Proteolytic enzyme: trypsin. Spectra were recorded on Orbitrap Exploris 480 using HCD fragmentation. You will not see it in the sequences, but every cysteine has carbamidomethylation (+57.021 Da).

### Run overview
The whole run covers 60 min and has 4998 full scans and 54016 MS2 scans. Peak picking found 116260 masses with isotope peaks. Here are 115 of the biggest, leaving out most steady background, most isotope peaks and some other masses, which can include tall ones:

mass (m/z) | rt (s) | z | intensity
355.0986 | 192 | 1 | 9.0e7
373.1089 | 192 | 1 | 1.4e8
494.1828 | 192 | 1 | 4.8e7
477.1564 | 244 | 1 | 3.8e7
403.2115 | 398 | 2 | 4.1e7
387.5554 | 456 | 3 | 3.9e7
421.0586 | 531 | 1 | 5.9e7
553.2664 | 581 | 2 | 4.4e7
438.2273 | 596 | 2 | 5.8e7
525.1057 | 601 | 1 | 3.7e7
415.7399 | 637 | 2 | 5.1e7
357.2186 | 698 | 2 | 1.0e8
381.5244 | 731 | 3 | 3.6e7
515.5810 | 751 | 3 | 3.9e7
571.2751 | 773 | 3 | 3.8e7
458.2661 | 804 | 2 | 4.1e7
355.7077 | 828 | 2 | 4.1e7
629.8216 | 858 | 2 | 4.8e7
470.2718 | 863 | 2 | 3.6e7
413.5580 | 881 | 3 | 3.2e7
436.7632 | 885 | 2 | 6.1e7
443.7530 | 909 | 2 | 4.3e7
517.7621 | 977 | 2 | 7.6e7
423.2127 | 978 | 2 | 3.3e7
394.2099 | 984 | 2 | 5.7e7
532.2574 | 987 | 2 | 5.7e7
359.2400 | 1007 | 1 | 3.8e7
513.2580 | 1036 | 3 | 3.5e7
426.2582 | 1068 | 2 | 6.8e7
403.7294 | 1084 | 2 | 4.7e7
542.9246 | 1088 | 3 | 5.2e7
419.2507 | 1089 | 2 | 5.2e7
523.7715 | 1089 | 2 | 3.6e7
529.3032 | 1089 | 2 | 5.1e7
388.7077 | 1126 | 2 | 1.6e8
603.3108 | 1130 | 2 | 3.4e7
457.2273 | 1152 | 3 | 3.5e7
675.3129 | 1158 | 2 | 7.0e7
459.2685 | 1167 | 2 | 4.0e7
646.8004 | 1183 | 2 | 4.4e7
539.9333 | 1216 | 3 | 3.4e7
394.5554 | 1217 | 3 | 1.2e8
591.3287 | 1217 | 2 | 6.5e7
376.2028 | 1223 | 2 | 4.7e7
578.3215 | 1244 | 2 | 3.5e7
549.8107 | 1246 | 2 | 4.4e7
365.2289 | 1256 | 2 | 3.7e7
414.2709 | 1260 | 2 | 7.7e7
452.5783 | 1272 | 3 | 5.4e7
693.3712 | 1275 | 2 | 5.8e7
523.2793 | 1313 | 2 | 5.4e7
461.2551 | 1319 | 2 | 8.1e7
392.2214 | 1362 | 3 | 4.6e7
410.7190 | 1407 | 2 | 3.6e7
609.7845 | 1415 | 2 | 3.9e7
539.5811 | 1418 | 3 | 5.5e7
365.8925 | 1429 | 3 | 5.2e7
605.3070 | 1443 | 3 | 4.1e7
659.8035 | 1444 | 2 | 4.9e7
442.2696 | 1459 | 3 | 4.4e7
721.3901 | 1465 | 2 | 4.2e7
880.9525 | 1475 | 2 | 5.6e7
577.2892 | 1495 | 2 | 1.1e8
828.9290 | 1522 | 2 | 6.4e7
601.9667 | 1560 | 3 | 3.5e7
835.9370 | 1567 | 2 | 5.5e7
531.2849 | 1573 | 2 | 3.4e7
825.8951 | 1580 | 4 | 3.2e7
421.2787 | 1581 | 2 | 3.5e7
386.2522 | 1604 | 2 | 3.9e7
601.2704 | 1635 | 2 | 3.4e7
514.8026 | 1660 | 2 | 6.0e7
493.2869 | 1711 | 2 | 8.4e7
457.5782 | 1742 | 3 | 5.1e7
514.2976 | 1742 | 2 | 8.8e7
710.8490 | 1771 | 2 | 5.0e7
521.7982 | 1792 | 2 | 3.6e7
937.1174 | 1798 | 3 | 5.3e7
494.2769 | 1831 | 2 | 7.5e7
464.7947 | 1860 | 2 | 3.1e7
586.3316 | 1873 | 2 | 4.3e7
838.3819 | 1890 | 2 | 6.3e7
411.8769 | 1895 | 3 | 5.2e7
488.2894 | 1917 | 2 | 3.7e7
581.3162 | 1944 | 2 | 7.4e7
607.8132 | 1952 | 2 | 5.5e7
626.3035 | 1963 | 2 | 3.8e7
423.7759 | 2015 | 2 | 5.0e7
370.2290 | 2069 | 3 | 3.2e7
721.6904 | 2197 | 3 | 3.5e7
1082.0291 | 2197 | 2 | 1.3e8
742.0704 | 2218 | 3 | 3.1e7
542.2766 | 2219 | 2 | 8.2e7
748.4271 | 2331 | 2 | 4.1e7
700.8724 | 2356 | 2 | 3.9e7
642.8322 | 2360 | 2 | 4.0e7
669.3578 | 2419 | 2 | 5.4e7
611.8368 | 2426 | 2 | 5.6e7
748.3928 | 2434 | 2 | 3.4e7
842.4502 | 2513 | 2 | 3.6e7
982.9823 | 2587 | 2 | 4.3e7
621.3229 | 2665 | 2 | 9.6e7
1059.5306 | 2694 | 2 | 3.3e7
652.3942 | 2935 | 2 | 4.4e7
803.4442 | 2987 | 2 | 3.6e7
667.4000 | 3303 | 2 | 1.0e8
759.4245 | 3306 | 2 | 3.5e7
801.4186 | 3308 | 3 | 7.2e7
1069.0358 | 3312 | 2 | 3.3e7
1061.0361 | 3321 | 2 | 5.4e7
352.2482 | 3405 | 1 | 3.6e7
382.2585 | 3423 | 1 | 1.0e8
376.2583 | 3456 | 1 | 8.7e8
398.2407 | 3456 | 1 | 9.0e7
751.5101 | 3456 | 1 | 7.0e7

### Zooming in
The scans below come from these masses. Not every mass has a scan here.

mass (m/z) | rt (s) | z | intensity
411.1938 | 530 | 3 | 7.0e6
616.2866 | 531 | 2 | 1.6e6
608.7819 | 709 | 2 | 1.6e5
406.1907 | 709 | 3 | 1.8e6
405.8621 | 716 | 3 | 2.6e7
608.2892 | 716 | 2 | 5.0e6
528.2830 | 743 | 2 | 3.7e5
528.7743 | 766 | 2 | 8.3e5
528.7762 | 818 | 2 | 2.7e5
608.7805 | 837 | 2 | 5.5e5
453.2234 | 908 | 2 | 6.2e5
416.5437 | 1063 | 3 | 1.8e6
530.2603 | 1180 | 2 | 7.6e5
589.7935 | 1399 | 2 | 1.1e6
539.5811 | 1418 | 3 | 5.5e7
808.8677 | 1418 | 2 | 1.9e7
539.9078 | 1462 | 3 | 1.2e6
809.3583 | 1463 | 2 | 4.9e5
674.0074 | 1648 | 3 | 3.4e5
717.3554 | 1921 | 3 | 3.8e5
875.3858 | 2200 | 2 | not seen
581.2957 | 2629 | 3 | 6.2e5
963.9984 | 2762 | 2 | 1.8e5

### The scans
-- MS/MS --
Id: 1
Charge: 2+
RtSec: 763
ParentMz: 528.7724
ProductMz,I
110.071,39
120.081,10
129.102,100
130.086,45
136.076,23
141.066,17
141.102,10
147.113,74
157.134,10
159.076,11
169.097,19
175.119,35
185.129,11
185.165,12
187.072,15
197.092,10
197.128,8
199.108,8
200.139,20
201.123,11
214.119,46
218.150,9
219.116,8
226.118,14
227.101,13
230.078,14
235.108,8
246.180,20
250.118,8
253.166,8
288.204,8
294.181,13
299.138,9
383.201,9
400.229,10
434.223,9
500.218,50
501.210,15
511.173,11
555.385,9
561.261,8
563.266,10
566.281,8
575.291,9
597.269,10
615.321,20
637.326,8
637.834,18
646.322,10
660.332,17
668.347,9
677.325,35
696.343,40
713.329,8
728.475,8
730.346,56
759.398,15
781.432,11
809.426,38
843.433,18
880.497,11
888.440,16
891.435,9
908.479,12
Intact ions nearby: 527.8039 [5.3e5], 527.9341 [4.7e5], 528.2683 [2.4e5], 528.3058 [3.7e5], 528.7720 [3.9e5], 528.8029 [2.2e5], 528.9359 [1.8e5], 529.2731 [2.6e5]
Peak assignments: y7+ (730.35) | b2+ (214.12) | y1+ (175.12) | y6+ (615.32) | y8+ (843.43) | b2-NH3+ (197.09) | y3+ (400.23) | y3-NH3+ (383.20)
Leading candidate: VNIN(deam)GGTPQR
Estimated probability: 0.99

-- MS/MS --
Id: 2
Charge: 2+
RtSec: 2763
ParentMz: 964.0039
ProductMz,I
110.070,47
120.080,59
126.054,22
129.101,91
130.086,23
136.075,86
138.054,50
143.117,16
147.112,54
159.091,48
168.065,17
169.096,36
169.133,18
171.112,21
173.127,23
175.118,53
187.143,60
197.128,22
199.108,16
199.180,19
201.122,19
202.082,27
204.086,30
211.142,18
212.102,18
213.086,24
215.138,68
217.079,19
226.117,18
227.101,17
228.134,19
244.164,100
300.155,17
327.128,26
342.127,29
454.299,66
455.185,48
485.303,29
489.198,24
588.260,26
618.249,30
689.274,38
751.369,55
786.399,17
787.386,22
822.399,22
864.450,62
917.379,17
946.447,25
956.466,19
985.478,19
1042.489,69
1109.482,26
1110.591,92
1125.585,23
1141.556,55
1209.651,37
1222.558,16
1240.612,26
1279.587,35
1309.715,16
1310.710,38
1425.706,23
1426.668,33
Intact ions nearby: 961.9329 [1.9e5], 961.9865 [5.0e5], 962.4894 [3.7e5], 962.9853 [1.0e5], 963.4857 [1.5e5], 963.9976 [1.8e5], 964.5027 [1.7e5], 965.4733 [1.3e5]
Peak assignments: y10+ (1110.59) | imm(Y) (136.08) | b2+ (215.14) | y8+ (864.45) | a2+ (187.14) | imm(F) (120.08) | y7+ (751.37) | y1+ (175.12) | y12+ (1310.71) | y11+ (1209.65) | b9-H2O+ (946.45) | b2-H2O+ (197.13) | int. IGG (228.13) | int. LAD (300.16)
Leading candidate: TLADTDTVFVIGGGEIYR
Estimated probability: 0.90

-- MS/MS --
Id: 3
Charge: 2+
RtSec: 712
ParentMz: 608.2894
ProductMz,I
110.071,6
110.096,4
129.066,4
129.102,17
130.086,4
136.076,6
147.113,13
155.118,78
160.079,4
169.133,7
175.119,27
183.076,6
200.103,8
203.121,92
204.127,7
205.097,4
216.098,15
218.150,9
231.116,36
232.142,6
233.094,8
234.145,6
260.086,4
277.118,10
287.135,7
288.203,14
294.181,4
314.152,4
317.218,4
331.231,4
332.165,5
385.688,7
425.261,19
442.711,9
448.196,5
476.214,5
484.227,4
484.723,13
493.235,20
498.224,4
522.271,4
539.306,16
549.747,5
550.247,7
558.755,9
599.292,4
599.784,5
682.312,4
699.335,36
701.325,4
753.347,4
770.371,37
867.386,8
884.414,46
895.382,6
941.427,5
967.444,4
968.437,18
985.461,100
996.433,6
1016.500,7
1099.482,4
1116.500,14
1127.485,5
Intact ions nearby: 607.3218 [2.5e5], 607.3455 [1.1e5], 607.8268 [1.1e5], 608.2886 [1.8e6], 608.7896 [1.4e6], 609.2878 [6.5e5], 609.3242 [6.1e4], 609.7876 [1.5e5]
Peak assignments: y8+ (985.46) | a2+ (203.12) | y7+ (884.41) | y6+ (770.37) | y5+ (699.34) | b2+ (231.12) | y1+ (175.12) | y8++ (493.24) | y3+ (425.26) | y8-NH3+ (968.44) | y4+ (539.31) | int. TN (216.10) | y2+ (288.20) | y9+ (1116.50) | y8-NH3++ (484.72) | y7++ (442.71) | y9++ (558.76) | int. MT (233.09) | y7-NH3+ (867.39) | y9-NH3++ (550.25) | int. TNA (287.14) | y6++ (385.69) | imm(H) (110.07) | y9-H2O++ (549.75) | b3+ (332.17) | y5-NH3+ (682.31) | b3-H2O+ (314.15) | y8-H2O++ (484.23) | y9-NH3+ (1099.48) | y6-NH3+ (753.35) | y8-H2O+ (967.44)
Leading candidate: VMTNACNHLR
Estimated probability: 0.99

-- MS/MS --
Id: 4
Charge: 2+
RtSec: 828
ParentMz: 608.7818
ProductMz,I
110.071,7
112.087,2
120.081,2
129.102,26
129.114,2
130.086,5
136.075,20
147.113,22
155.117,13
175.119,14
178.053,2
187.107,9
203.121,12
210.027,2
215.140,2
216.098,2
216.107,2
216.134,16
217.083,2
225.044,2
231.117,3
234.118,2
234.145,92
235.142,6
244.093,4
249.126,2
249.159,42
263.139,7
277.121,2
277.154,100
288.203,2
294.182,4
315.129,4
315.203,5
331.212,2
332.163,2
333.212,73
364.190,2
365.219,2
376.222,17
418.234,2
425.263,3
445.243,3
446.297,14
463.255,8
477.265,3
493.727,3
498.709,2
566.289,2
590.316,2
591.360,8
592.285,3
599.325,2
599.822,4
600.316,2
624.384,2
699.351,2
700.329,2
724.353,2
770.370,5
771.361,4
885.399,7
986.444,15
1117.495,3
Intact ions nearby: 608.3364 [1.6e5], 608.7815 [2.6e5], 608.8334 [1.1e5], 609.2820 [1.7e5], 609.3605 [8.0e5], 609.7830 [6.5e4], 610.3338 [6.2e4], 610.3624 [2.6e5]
Relative to scan 3, the neutral mass is about 0.98 Da heavier. Shared peaks include that scan's b2+, b3+, y1+, y2+ and y3+. Moved by the same mass, divided by the ion's charge: scan 3's y6+ to 771.36, y7+ to 885.40, y8+ to 986.44, y8++ to 493.73, y9+ to 1117.50.
Peak assignments: y8+ (986.44) | y1+ (175.12) | a2+ (203.12) | imm(H) (110.07) | y7+ (885.40) | y6+ (771.36) | b2+ (231.12) | y3+ (425.26) | y9+ (1117.50) | y8++ (493.73) | b3+ (332.16) | imm(R) (129.11) | imm(R-NH3) (112.09) | y2+ (288.20)
Leading candidate: VMTNACN(deam)HLR
Estimated probability: 0.55
Alternatives: VMTN(deam)ACNHLR, 0.35

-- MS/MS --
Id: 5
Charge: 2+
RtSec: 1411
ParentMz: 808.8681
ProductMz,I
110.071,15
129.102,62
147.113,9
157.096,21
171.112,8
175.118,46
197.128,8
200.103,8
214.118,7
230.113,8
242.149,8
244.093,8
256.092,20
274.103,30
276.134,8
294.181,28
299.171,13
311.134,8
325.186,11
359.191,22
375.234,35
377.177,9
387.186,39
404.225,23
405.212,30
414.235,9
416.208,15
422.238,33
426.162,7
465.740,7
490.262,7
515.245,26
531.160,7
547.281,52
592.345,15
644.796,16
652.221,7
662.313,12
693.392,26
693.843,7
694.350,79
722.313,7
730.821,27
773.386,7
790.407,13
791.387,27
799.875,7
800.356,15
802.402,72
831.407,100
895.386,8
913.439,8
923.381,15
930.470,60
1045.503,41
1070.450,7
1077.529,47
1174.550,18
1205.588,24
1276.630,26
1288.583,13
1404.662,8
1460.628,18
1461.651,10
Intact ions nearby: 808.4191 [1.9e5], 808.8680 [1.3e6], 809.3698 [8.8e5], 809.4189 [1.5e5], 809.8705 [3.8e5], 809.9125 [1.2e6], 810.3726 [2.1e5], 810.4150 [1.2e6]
Peak assignments: y7+ (831.41) | y6+ (694.35) | a2+ (129.10) | y8+ (930.47) | y5+ (547.28) | y1+ (175.12) | y9+ (1045.50) | y3+ (375.23) | int. GDT (274.10) | y13++ (730.82) | b2+ (157.10) | int. GDT-H2O (256.09) | y13+ (1460.63) | y10+ (1174.55) | y11++ (644.80) | p-NH3++ (800.36) | imm(H) (110.07) | y7++ (416.21) | b9+ (923.38) | y11+ (1288.58) | int. NE (244.09) | a9+ (895.39) | b4-H2O+ (311.13) | b10+ (1070.45) | b3+ (214.12) | y13-NH3++ (722.31) | b5-NH3+ (426.16) | y8++ (465.74) | y4+ (490.26)
Leading candidate: GVGDNEDVHFGDTVR
Estimated probability: 0.99

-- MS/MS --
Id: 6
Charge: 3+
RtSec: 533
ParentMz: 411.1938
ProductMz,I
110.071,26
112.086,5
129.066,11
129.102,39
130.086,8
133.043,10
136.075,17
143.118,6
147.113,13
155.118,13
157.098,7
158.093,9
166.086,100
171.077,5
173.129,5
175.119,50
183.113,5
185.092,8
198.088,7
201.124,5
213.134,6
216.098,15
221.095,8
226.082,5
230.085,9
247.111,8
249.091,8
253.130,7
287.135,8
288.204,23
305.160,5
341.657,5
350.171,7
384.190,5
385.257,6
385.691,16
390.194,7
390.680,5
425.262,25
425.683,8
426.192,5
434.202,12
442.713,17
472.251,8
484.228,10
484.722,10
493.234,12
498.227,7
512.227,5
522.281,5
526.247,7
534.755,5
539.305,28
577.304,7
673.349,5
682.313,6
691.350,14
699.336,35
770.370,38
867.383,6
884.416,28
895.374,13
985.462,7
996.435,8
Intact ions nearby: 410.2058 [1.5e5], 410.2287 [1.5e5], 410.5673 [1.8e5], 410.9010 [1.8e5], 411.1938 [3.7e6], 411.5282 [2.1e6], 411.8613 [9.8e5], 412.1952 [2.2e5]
Against scan 3, the neutral mass is about 16.00 Da heavier. Recurring here: scan 3's y4+, y5+, y6+, y6++, y7+, y7++, y8+ and y8++. Moved by the same mass: scan 3's b2+ to 247.11.
Peak assignments: y1+ (175.12) | y6+ (770.37) | y5+ (699.34) | y7+ (884.42) | y4+ (539.31) | imm(H) (110.07) | y3+ (425.26) | y2+ (288.20) | y7++ (442.71) | y6++ (385.69) | int. TN (216.10) | y7-NH3++ (434.20) | y8++ (493.23) | y8-H2O++ (484.23) | imm(C(cam)) (133.04) | y8-NH3++ (484.72) | y1-NH3+ (158.09) | int. TNA (287.14) | b2+ (247.11) | int. M(ox)T (249.09) | int. M(ox)T-CO (221.10) | y8+ (985.46) | int. TN-H2O (198.09) | y5++ (350.17) | y5-NH3+ (682.31) | y7-NH3+ (867.38) | y3++ (213.13) | y5-NH3++ (341.66) | b2-CH4SO+ (183.11) | y4-NH3+ (522.28) | imm(R-NH3) (112.09)
Leading candidate: VM(ox)TNACNHLR
Estimated probability: 0.99

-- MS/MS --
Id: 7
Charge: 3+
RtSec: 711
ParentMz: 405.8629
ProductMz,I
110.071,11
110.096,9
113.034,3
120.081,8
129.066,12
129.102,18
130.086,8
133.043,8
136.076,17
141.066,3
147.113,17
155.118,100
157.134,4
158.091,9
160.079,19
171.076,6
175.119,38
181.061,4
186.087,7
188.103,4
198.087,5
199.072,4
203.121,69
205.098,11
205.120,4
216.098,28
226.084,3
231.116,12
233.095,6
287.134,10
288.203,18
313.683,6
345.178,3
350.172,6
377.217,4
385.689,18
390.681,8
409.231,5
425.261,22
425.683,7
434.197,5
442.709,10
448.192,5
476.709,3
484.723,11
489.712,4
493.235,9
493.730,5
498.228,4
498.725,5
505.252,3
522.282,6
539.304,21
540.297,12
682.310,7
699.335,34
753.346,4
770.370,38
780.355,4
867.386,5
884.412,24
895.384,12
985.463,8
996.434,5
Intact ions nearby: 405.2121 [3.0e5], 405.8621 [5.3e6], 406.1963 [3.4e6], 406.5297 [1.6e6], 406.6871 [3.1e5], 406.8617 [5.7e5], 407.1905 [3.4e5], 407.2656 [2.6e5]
The same neutral mass as scan 3, at another charge and at about the same time. Shared peaks include scan 3's y4+, y5+, y6+, y6++, y7+, y7++, y8+ and y8++.
Peak assignments: a2+ (203.12) | y6+ (770.37) | y1+ (175.12) | y5+ (699.34) | int. TN (216.10) | y7+ (884.41) | y3+ (425.26) | y4+ (539.30) | y2+ (288.20) | y6++ (385.69) | b2+ (231.12) | y8-NH3++ (484.72) | imm(H) (110.07) | int. MT-CO (205.10) | y7++ (442.71) | int. TNA (287.13) | y1-NH3+ (158.09) | y8++ (493.24) | imm(C(cam)) (133.04) | y8+ (985.46) | y5-NH3+ (682.31) | int. NA (186.09) | y4-NH3+ (522.28) | y5++ (350.17) | int. MT (233.10) | y7-NH3++ (434.20) | y7-NH3+ (867.39) | int. TN-H2O (198.09) | y6-NH3+ (753.35) | int. TN-CO (188.10)
Leading candidate: VMTNACNHLR
Estimated probability: 0.99

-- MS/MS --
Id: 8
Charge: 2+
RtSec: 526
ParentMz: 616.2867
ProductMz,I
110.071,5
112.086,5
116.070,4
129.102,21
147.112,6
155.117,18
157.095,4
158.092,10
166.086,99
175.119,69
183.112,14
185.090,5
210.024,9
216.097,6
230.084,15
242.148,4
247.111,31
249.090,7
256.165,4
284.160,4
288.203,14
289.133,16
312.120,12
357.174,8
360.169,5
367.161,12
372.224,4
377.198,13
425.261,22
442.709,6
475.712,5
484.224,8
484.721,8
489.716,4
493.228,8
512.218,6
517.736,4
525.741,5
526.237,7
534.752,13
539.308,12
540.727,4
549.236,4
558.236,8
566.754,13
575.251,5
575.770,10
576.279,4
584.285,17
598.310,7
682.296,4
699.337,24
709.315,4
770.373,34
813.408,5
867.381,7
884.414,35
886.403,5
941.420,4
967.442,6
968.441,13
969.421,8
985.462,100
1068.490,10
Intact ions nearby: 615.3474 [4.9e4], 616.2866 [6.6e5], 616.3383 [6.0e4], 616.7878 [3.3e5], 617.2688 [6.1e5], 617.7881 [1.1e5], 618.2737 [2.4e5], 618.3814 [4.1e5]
Same neutral mass as scan 6, at another charge and at about the same time. The peaks in common include scan 6's y2+, y3+, y4+, y5+, y6+, y7+, y7++ and y8+.
Peak assignments: y8+ (985.46) | y1+ (175.12) | y7+ (884.41) | y6+ (770.37) | b2+ (247.11) | y5+ (699.34) | y3+ (425.26) | p-CH4SO++ (584.29) | y2+ (288.20) | b2-CH4SO+ (183.11) | y9-CH4SO++ (534.75) | y8-NH3+ (968.44) | y9++ (566.75) | y4+ (539.31) | y1-NH3+ (158.09) | y8-NH3++ (484.72) | y9-NH3++ (558.24) | y7-NH3+ (867.38) | int. M(ox)T (249.09) | int. TN (216.10) | y7++ (442.71) | imm(R-NH3) (112.09) | imm(H) (110.07) | b3-CH4SO+ (284.16)
Leading candidate: VM(ox)TNACNHLR
Estimated probability: 0.99

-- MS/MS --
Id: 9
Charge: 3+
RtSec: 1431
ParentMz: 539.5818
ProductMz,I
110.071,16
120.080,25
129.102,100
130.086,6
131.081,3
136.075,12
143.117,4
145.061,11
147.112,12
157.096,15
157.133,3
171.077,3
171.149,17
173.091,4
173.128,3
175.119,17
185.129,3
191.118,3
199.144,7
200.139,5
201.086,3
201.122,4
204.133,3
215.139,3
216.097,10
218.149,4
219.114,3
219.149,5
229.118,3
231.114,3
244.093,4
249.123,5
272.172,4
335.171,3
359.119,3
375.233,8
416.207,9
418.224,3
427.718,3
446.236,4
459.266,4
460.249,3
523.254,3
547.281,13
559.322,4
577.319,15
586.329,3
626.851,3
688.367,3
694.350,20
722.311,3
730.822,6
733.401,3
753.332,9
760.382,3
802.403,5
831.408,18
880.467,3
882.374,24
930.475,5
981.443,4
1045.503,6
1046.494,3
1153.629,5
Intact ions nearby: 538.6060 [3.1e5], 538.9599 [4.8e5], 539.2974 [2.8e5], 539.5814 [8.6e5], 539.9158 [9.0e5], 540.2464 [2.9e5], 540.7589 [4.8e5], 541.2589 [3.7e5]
Same neutral mass as scan 5, in a different charge state and at about the same time. Shared peaks include that scan's y3+, y5+, y6+, y7+, y7++, y8+, y9+ and y13++.
Peak assignments: a2+ (129.10) | imm(F) (120.08) | y6+ (694.35) | y7+ (831.41) | y1+ (175.12) | imm(H) (110.07) | b2+ (157.10) | y5+ (547.28) | int. NE-CO (216.10) | y7++ (416.21) | y3+ (375.23) | y13++ (730.82) | y9+ (1045.50) | y8+ (930.48) | int. TV (201.12) | int. NE (244.09) | int. TV-CO (173.13) | y13-NH3++ (722.31) | int. DNE (359.12) | y9++ (523.25)
Leading candidate: GVGDNEDVHFGDTVR
Estimated probability: 0.99

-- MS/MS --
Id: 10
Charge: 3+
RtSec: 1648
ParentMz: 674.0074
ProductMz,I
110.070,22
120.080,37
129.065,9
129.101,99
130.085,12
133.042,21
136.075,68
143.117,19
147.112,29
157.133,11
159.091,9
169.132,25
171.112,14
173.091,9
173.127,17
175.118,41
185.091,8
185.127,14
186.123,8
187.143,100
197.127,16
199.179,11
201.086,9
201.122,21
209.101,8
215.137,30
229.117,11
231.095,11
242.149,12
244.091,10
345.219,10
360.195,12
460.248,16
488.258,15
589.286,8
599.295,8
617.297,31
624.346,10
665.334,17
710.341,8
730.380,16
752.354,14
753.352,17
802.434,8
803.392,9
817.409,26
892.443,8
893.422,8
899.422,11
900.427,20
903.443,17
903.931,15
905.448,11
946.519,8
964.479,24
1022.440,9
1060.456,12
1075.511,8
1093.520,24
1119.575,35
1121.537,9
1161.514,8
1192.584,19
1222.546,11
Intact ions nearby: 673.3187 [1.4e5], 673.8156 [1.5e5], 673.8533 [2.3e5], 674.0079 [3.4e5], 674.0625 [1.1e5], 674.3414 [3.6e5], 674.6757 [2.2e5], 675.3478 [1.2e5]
Peak assignments: a2+ (187.14) | y1+ (175.12) | imm(F) (120.08) | y5+ (617.30) | b2+ (215.14) | y7+ (817.41) | y9+ (1093.52) | y8+ (964.48) | y10+ (1192.58) | y15++ (903.44) | b2-H2O+ (197.13) | y6+ (730.38) | y4+ (488.26) | y3+ (360.20) | y9-H2O+ (1075.51)
Leading candidate: TLNENQKVEFSIEQGQR
Estimated probability: 0.99

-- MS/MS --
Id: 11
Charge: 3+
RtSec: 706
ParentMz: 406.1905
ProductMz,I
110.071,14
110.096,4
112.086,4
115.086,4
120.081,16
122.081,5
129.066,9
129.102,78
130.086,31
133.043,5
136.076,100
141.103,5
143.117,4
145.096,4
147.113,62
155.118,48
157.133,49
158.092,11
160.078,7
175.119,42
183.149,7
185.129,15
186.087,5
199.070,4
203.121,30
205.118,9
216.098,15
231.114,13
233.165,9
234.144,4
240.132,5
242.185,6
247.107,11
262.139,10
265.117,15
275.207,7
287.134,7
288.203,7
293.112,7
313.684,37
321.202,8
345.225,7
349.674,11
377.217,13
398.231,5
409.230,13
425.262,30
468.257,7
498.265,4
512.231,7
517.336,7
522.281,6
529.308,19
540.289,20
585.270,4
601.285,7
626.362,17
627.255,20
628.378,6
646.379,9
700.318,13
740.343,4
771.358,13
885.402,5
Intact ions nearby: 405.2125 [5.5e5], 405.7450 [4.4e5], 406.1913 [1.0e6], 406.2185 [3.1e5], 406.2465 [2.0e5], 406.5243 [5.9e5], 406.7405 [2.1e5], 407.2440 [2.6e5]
Relative to scan 7, this peptide measures about 0.98 Da heavier. Shared peaks include scan 7's b2+, y1+, y2+ and y3+. Shifted by that mass: that scan's y4+ to 540.29, y5+ to 700.32, y6+ to 771.36, y7+ to 885.40.
Peak assignments: y1+ (175.12) | a2+ (203.12) | y3+ (425.26) | y4+ (540.29) | imm(H) (110.07) | b2+ (231.11) | y5+ (700.32) | y6+ (771.36) | y1-NH3+ (158.09) | int. TNA (287.13) | y2+ (288.20) | y4-H2O+ (522.28) | imm(C(cam)) (133.04) | y7+ (885.40) | imm(R-NH3) (112.09)
Leading candidate: VMTNACN(deam)HLR
Estimated probability: 0.99

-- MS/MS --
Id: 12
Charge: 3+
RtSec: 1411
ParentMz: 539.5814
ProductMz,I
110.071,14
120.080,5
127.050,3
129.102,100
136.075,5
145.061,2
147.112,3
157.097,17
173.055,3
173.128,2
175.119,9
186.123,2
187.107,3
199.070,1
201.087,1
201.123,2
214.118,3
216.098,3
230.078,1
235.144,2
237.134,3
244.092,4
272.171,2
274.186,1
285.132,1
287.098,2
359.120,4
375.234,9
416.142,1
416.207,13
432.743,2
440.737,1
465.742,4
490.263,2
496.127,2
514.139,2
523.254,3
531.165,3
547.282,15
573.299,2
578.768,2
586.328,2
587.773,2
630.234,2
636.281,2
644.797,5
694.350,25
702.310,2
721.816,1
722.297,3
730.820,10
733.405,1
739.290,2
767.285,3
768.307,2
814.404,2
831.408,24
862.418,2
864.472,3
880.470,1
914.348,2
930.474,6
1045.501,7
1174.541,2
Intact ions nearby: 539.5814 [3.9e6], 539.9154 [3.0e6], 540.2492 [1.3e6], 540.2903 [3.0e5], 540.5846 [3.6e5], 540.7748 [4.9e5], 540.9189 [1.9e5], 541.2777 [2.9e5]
The same neutral mass as scan 5, in a different charge state and at about the same time. The peaks in common include scan 5's y7+, y7++, y8+, y8++, y9+, y10+, y11++ and y13++.
Peak assignments: a2+ (129.10) | y6+ (694.35) | y7+ (831.41) | b2+ (157.10) | y5+ (547.28) | imm(H) (110.07) | y7++ (416.21) | y13++ (730.82) | y1+ (175.12) | y3+ (375.23) | y9+ (1045.50) | y8+ (930.47) | imm(F) (120.08) | y11++ (644.80) | int. NE (244.09) | int. DNE (359.12) | y8++ (465.74) | int. NE-CO (216.10) | int. VH (237.13) | int. GD (173.06) | y9++ (523.25) | b3+ (214.12) | int. TV-CO (173.13) | int. GDN (287.10) | y10++ (587.77) | int. TV (201.12) | y12++ (702.31) | b8-H2O+ (768.31) | a3+ (186.12) | int. GD-CO (145.06) | y10-H2O++ (578.77) | y4+ (490.26) | y10+ (1174.54) | y11-NH3++ (636.28) | b14++ (721.82) | int. GDNE (416.14) | y2+ (274.19) | int. HF (285.13) | int. DN (230.08)
Leading candidate: GVGDNEDVHFGDTVR
Estimated probability: 0.99

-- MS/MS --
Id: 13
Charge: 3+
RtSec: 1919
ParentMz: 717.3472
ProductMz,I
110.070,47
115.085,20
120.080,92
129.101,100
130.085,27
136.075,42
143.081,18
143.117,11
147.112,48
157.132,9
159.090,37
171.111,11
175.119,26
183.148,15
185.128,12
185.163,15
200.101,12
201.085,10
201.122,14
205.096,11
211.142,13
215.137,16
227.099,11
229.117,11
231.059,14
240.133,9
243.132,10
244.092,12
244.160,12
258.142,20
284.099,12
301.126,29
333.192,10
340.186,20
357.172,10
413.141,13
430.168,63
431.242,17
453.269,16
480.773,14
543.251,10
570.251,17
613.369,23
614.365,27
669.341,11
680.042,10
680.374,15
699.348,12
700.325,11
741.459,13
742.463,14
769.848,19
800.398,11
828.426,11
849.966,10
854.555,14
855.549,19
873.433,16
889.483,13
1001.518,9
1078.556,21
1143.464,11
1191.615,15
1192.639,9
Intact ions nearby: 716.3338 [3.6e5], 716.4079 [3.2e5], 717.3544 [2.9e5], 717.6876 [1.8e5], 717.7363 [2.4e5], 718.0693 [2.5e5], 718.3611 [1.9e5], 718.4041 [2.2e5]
Peak assignments: none made
Leading candidate: unidentified

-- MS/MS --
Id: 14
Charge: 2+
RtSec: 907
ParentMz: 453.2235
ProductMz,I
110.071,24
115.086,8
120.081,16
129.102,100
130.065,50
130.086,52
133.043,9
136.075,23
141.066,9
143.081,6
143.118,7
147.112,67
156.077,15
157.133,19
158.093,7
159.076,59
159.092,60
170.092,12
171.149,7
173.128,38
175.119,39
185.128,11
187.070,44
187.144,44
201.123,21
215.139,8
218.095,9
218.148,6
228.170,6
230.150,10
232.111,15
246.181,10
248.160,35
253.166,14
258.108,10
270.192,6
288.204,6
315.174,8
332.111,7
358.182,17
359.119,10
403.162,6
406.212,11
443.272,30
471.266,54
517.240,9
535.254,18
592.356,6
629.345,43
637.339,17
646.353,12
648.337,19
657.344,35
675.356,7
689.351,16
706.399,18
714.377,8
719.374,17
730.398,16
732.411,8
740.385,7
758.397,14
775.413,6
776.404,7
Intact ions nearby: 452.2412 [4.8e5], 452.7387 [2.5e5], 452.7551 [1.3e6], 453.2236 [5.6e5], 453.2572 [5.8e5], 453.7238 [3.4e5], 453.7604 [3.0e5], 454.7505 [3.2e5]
Peak assignments: y1-H2O+ (129.10) | y1+ (147.11) | a2+ (159.08) | y1-NH3+ (130.09) | b2+ (187.07) | y5+ (648.34) | y4+ (535.25) | y6+ (719.37) | y3+ (406.21) | b3+ (258.11) | y2+ (246.18) | y4-H2O+ (517.24) | imm(C(cam)) (133.04) | int. LEC (403.16) | y2-H2O+ (228.17)
Leading candidate: DAALECVK
Estimated probability: 0.99

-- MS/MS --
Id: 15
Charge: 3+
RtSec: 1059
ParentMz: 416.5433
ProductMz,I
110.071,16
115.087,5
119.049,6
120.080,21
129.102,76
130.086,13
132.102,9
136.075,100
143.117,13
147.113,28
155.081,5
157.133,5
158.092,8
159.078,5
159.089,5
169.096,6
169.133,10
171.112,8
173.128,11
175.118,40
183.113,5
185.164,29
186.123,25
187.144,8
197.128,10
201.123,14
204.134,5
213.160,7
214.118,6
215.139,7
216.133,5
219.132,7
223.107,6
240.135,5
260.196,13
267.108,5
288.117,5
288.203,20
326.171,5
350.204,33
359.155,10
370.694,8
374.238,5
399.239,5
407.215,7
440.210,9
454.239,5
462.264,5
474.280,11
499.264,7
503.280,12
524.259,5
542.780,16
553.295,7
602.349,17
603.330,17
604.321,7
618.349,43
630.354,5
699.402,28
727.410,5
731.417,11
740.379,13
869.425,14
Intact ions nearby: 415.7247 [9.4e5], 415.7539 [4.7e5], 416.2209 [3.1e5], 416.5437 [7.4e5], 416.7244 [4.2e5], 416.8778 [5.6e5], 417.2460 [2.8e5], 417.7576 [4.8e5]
Peak assignments: imm(Y) (136.08) | y1+ (175.12) | y2+ (288.20) | y4+ (603.33) | imm(H) (110.07) | y8++ (542.78) | y6+ (869.43) | y5+ (740.38) | y3+ (474.28) | y5++ (370.69) | y1-NH3+ (158.09) | y7++ (499.26) | a2+ (223.11) | imm(W) (159.09)
Leading candidate: YSKEHEWLR
Estimated probability: 0.99

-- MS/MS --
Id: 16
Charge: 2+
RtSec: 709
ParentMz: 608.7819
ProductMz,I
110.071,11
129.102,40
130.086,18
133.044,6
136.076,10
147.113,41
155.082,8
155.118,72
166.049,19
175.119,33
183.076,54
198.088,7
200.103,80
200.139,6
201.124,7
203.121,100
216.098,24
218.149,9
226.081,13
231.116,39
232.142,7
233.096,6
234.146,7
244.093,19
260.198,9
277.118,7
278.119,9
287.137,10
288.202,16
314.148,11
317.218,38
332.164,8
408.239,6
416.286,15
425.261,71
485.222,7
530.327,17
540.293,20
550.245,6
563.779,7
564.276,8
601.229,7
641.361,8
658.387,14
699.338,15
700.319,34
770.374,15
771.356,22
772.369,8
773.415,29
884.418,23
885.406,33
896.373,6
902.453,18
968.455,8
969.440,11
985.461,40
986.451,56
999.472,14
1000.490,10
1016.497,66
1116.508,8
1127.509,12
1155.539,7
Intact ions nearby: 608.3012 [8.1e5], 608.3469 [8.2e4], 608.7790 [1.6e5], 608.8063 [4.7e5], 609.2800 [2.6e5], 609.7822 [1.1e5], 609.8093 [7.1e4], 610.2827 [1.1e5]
Same neutral mass as scan 11, in a different charge state and at about the same time. Shared peaks include scan 11's b2+, y1+, y2+, y3+, y4+, y5+, y6+ and y7+.
Peak assignments: a2+ (203.12) | y3+ (425.26) | y8+ (986.45) | b2+ (231.12) | y5+ (700.32) | y7+ (885.41) | y1+ (175.12) | y6+ (771.36) | y4+ (540.29) | y2+ (288.20) | imm(H) (110.07) | int. TNA (287.14) | b3+ (332.16) | imm(C(cam)) (133.04) | y9-H2O++ (550.25) | y3-NH3+ (408.24)
Leading candidate: VMTNACN(deam)HLR
Estimated probability: 0.98

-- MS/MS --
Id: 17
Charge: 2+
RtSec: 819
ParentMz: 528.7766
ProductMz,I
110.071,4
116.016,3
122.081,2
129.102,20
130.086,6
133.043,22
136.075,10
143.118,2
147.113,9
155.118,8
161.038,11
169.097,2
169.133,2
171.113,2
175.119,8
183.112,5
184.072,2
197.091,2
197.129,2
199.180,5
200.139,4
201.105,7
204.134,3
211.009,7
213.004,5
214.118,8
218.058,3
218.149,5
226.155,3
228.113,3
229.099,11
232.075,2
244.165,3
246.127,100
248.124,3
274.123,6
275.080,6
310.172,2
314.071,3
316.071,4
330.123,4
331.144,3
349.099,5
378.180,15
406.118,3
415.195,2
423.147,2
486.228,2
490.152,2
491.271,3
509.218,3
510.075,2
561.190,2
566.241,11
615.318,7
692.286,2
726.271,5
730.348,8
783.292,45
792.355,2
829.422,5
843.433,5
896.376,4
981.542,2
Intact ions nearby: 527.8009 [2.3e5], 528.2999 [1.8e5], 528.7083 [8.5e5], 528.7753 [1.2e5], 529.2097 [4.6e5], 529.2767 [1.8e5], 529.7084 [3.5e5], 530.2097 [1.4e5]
Same precursor as scan 1. The peaks in common include scan 1's b2+, y1+, y6+, y7+ and y8+.
Peak assignments: y1+ (175.12) | b2+ (214.12) | y7+ (730.35) | y6+ (615.32) | y8+ (843.43) | b2-NH3+ (197.09)
Leading candidate: VNIN(deam)GGTPQR
Estimated probability: 0.60

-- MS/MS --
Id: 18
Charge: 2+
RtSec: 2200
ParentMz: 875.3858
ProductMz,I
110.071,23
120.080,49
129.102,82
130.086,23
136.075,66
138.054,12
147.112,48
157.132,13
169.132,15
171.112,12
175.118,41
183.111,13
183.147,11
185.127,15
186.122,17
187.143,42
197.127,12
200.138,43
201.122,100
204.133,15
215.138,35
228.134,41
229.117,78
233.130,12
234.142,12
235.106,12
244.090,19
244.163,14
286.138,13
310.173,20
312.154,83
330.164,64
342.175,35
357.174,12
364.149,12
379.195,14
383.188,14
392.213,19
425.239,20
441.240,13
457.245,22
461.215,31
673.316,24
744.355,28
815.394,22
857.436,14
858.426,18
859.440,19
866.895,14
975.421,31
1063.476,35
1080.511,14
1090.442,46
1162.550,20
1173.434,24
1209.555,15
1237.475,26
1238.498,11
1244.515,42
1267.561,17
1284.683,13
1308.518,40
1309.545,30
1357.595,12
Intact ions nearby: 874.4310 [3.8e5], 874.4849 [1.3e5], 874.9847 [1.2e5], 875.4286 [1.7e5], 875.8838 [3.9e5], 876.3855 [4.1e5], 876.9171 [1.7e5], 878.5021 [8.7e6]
Peak assignments: b3-NH3+ (312.15) | y1-H2O+ (129.10) | imm(Y) (136.08) | imm(F) (120.08) | y1+ (147.11) | y9+ (1090.44) | a2+ (200.14) | y11-CH4SO+ (1244.52) | b2+ (228.13) | y11+ (1308.52) | y8+ (975.42) | y6+ (744.36) | y10+ (1237.48) | y5+ (673.32) | y1-NH3+ (130.09) | y7+ (815.39) | y3+ (457.25) | y2+ (310.17) | b4-NH3+ (425.24) | int. SEF (364.15) | y12-CH4SO+ (1357.60)
Leading candidate: NITLAM(ox)DCAASEFYK
Estimated probability: 0.90

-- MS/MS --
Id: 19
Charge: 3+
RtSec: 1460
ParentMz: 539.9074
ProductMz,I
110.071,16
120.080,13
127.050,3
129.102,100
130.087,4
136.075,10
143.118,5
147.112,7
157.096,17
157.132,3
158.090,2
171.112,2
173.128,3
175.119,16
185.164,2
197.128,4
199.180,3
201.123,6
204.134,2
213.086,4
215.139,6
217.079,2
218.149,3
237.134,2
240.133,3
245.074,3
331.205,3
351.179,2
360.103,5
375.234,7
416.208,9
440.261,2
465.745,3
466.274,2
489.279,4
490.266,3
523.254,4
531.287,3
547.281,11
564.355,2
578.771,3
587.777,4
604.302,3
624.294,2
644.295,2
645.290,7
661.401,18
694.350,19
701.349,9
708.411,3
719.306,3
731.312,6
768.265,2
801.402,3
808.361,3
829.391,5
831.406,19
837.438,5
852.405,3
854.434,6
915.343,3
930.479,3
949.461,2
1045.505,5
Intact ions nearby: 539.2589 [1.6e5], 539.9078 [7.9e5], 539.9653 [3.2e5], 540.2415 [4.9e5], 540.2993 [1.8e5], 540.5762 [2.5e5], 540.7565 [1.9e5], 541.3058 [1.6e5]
Against scan 9, the neutral mass is about 0.98 Da heavier. Shared peaks include scan 9's y3+, y5+, y6+, y7+, y7++, y8+, y9+ and y9++. Moved by the same mass, divided by the ion's charge: scan 9's y13++ to 731.31.
Peak assignments: a2+ (129.10) | y7+ (831.41) | y6+ (694.35) | b2+ (157.10) | imm(H) (110.07) | y1+ (175.12) | imm(F) (120.08) | y5+ (547.28) | y7++ (416.21) | y11++ (645.29) | y3+ (375.23) | y13++ (731.31) | int. TV (201.12) | int. DN(deam)E (360.10) | y9+ (1045.51) | y10++ (587.78) | y9++ (523.25) | y8+ (930.48) | y8++ (465.75) | int. N(deam)E (245.07) | int. TV-CO (173.13) | y4+ (490.27) | y10-H2O++ (578.77) | int. DT (217.08) | int. VH (237.13) | y1-NH3+ (158.09)
Leading candidate: GVGDN(deam)EDVHFGDTVR
Estimated probability: 0.99

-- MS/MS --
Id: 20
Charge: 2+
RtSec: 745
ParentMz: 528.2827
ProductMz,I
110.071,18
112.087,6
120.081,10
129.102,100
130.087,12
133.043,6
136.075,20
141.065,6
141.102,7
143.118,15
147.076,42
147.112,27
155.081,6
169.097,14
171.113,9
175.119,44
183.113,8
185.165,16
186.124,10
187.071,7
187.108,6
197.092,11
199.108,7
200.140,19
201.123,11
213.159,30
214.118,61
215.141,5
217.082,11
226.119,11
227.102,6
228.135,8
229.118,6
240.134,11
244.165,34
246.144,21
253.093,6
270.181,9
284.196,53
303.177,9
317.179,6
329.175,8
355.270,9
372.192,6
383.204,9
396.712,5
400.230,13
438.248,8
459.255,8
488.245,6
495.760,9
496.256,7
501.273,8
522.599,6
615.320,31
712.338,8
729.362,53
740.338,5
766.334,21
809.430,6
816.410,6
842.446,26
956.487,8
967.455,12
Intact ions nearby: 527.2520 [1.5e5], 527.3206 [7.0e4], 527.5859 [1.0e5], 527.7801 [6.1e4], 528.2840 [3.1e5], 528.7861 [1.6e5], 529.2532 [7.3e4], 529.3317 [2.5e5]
Against scan 1, the neutral mass is about 0.98 Da lighter. The peaks in common include scan 1's b2+, y1+, y3+ and y6+. Moved by the same mass: scan 1's y7+ to 729.36, y8+ to 842.45.
Peak assignments: b2+ (214.12) | y7+ (729.36) | y1+ (175.12) | y6+ (615.32) | y8+ (842.45) | y3+ (400.23) | b2-NH3+ (197.09) | a2+ (186.12) | y3-NH3+ (383.20) | y2+ (303.18) | y4+ (501.27) | y9+ (956.49) | y7-NH3+ (712.34) | imm(R-NH3) (112.09)
Leading candidate: VNINGGTPQR
Estimated probability: 0.99

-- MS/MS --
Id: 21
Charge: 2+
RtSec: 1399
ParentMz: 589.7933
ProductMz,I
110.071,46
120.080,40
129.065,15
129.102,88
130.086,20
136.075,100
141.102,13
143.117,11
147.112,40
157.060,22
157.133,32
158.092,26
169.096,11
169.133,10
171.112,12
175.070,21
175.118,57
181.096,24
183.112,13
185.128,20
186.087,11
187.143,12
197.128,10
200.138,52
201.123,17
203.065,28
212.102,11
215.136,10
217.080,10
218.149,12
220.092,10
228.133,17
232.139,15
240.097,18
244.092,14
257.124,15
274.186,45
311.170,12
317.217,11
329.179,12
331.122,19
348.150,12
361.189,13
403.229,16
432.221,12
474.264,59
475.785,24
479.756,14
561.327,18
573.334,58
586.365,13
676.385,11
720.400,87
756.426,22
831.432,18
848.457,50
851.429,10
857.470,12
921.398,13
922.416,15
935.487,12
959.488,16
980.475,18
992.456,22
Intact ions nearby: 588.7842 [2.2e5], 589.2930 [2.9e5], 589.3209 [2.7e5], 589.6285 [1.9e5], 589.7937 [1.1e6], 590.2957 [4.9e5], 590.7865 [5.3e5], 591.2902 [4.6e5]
Peak assignments: y6+ (720.40) | y4+ (474.26) | y5+ (573.33) | y1+ (175.12) | y7+ (848.46) | y2+ (274.19) | imm(F) (120.08) | b2+ (203.07) | y1-NH3+ (158.09) | a2+ (175.07) | b3+ (331.12) | y7-NH3+ (831.43) | y8-NH3+ (959.49) | y3+ (403.23) | y8-H2O++ (479.76)
Leading candidate: SDQQFVAEVR
Estimated probability: 0.99

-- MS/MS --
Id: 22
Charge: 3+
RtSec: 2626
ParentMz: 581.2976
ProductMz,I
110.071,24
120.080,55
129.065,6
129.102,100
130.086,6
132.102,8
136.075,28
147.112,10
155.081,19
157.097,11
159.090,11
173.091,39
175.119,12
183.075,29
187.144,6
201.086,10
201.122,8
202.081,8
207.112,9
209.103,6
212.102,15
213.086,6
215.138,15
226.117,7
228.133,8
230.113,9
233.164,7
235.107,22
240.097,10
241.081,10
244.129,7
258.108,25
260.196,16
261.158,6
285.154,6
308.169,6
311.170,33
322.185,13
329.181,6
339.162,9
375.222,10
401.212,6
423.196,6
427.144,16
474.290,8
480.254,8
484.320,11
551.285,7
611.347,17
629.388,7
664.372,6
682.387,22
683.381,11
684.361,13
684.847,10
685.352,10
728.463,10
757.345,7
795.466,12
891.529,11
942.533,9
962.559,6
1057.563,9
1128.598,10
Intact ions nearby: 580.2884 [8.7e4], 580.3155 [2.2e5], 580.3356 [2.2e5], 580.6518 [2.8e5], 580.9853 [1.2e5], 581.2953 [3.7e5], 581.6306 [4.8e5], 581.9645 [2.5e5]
Peak assignments: int. GV-CO (129.10) | imm(F) (120.08) | a2+ (173.09) | b2-H2O+ (183.08) | b3+ (258.11) | imm(H) (110.07) | y6+ (682.39) | y5+ (611.35) | y2+ (260.20) | int. LAH (322.19) | y7+ (795.47) | int. GV (157.10) | y10+ (1128.60) | b2+ (201.09) | y3+ (375.22) | b3-H2O+ (240.10) | y8+ (942.53) | a3+ (230.11) | b4-H2O+ (339.16) | y9+ (1057.56) | int. HVDK (480.25) | int. VQ (228.13) | y1+ (132.10) | y4+ (474.29) | int. DK (244.13) | int. FL-CO (233.16) | int. FL (261.16) | int. AH (209.10) | int. AHVD (423.20) | int. AHV (308.17) | y6-H2O+ (664.37) | int. GVQ (285.15) | int. AG (129.07)
Leading candidate: EAGVQEADFLAHVDKL
Estimated probability: 0.99

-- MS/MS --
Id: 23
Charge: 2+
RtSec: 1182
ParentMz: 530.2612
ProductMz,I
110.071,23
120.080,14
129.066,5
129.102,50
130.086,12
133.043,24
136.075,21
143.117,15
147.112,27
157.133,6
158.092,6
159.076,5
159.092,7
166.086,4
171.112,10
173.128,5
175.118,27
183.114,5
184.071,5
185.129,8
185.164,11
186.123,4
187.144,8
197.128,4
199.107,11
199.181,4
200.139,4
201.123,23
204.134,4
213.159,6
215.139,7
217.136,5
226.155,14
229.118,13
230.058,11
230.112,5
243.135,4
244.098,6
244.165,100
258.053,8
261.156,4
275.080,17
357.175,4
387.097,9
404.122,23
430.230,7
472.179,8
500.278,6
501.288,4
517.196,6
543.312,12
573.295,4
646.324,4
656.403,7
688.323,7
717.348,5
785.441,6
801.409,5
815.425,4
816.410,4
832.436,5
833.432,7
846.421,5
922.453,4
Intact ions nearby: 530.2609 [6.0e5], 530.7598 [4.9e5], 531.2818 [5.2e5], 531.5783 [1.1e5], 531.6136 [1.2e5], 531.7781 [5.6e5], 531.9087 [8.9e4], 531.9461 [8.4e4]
Peak assignments: y2+ (244.17) | y1-H2O+ (129.10) | y1+ (147.11) | a1+ (133.04) | b3+ (404.12) | b2+ (275.08) | y2-H2O+ (226.16) | y1-NH3+ (130.09) | y5+ (543.31) | b3-NH3+ (387.10) | b2-NH3+ (258.05) | y4+ (430.23) | y7+ (785.44) | int. NEL (357.18)
Leading candidate: CNELLADPK
Estimated probability: 0.99

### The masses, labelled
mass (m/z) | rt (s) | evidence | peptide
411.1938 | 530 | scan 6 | VM(ox)TNACNHLR
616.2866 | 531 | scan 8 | VM(ox)TNACNHLR
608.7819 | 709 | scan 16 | VMTNACN(deam)HLR
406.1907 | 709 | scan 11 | VMTNACN(deam)HLR
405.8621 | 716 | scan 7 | VMTNACNHLR
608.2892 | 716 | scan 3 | VMTNACNHLR
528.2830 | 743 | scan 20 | VNINGGTPQR
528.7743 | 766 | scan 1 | VNIN(deam)GGTPQR
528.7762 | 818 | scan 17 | VNIN(deam)GGTPQR (uncertain)
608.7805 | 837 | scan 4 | VMTNACN(deam)HLR (site uncertain)
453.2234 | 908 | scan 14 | DAALECVK
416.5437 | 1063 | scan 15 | YSKEHEWLR
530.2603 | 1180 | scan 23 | CNELLADPK
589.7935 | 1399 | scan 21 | SDQQFVAEVR
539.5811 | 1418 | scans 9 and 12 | GVGDNEDVHFGDTVR
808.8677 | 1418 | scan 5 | GVGDNEDVHFGDTVR
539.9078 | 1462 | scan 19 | GVGDN(deam)EDVHFGDTVR
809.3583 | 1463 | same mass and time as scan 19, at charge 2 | GVGDN(deam)EDVHFGDTVR
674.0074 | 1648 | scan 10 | TLNENQKVEFSIEQGQR
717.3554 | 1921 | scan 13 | unknown
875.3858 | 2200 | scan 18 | NITLAM(ox)DCAASEFYK
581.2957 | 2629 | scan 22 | EAGVQEADFLAHVDKL
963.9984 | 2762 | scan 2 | TLADTDTVFVIGGGEIYR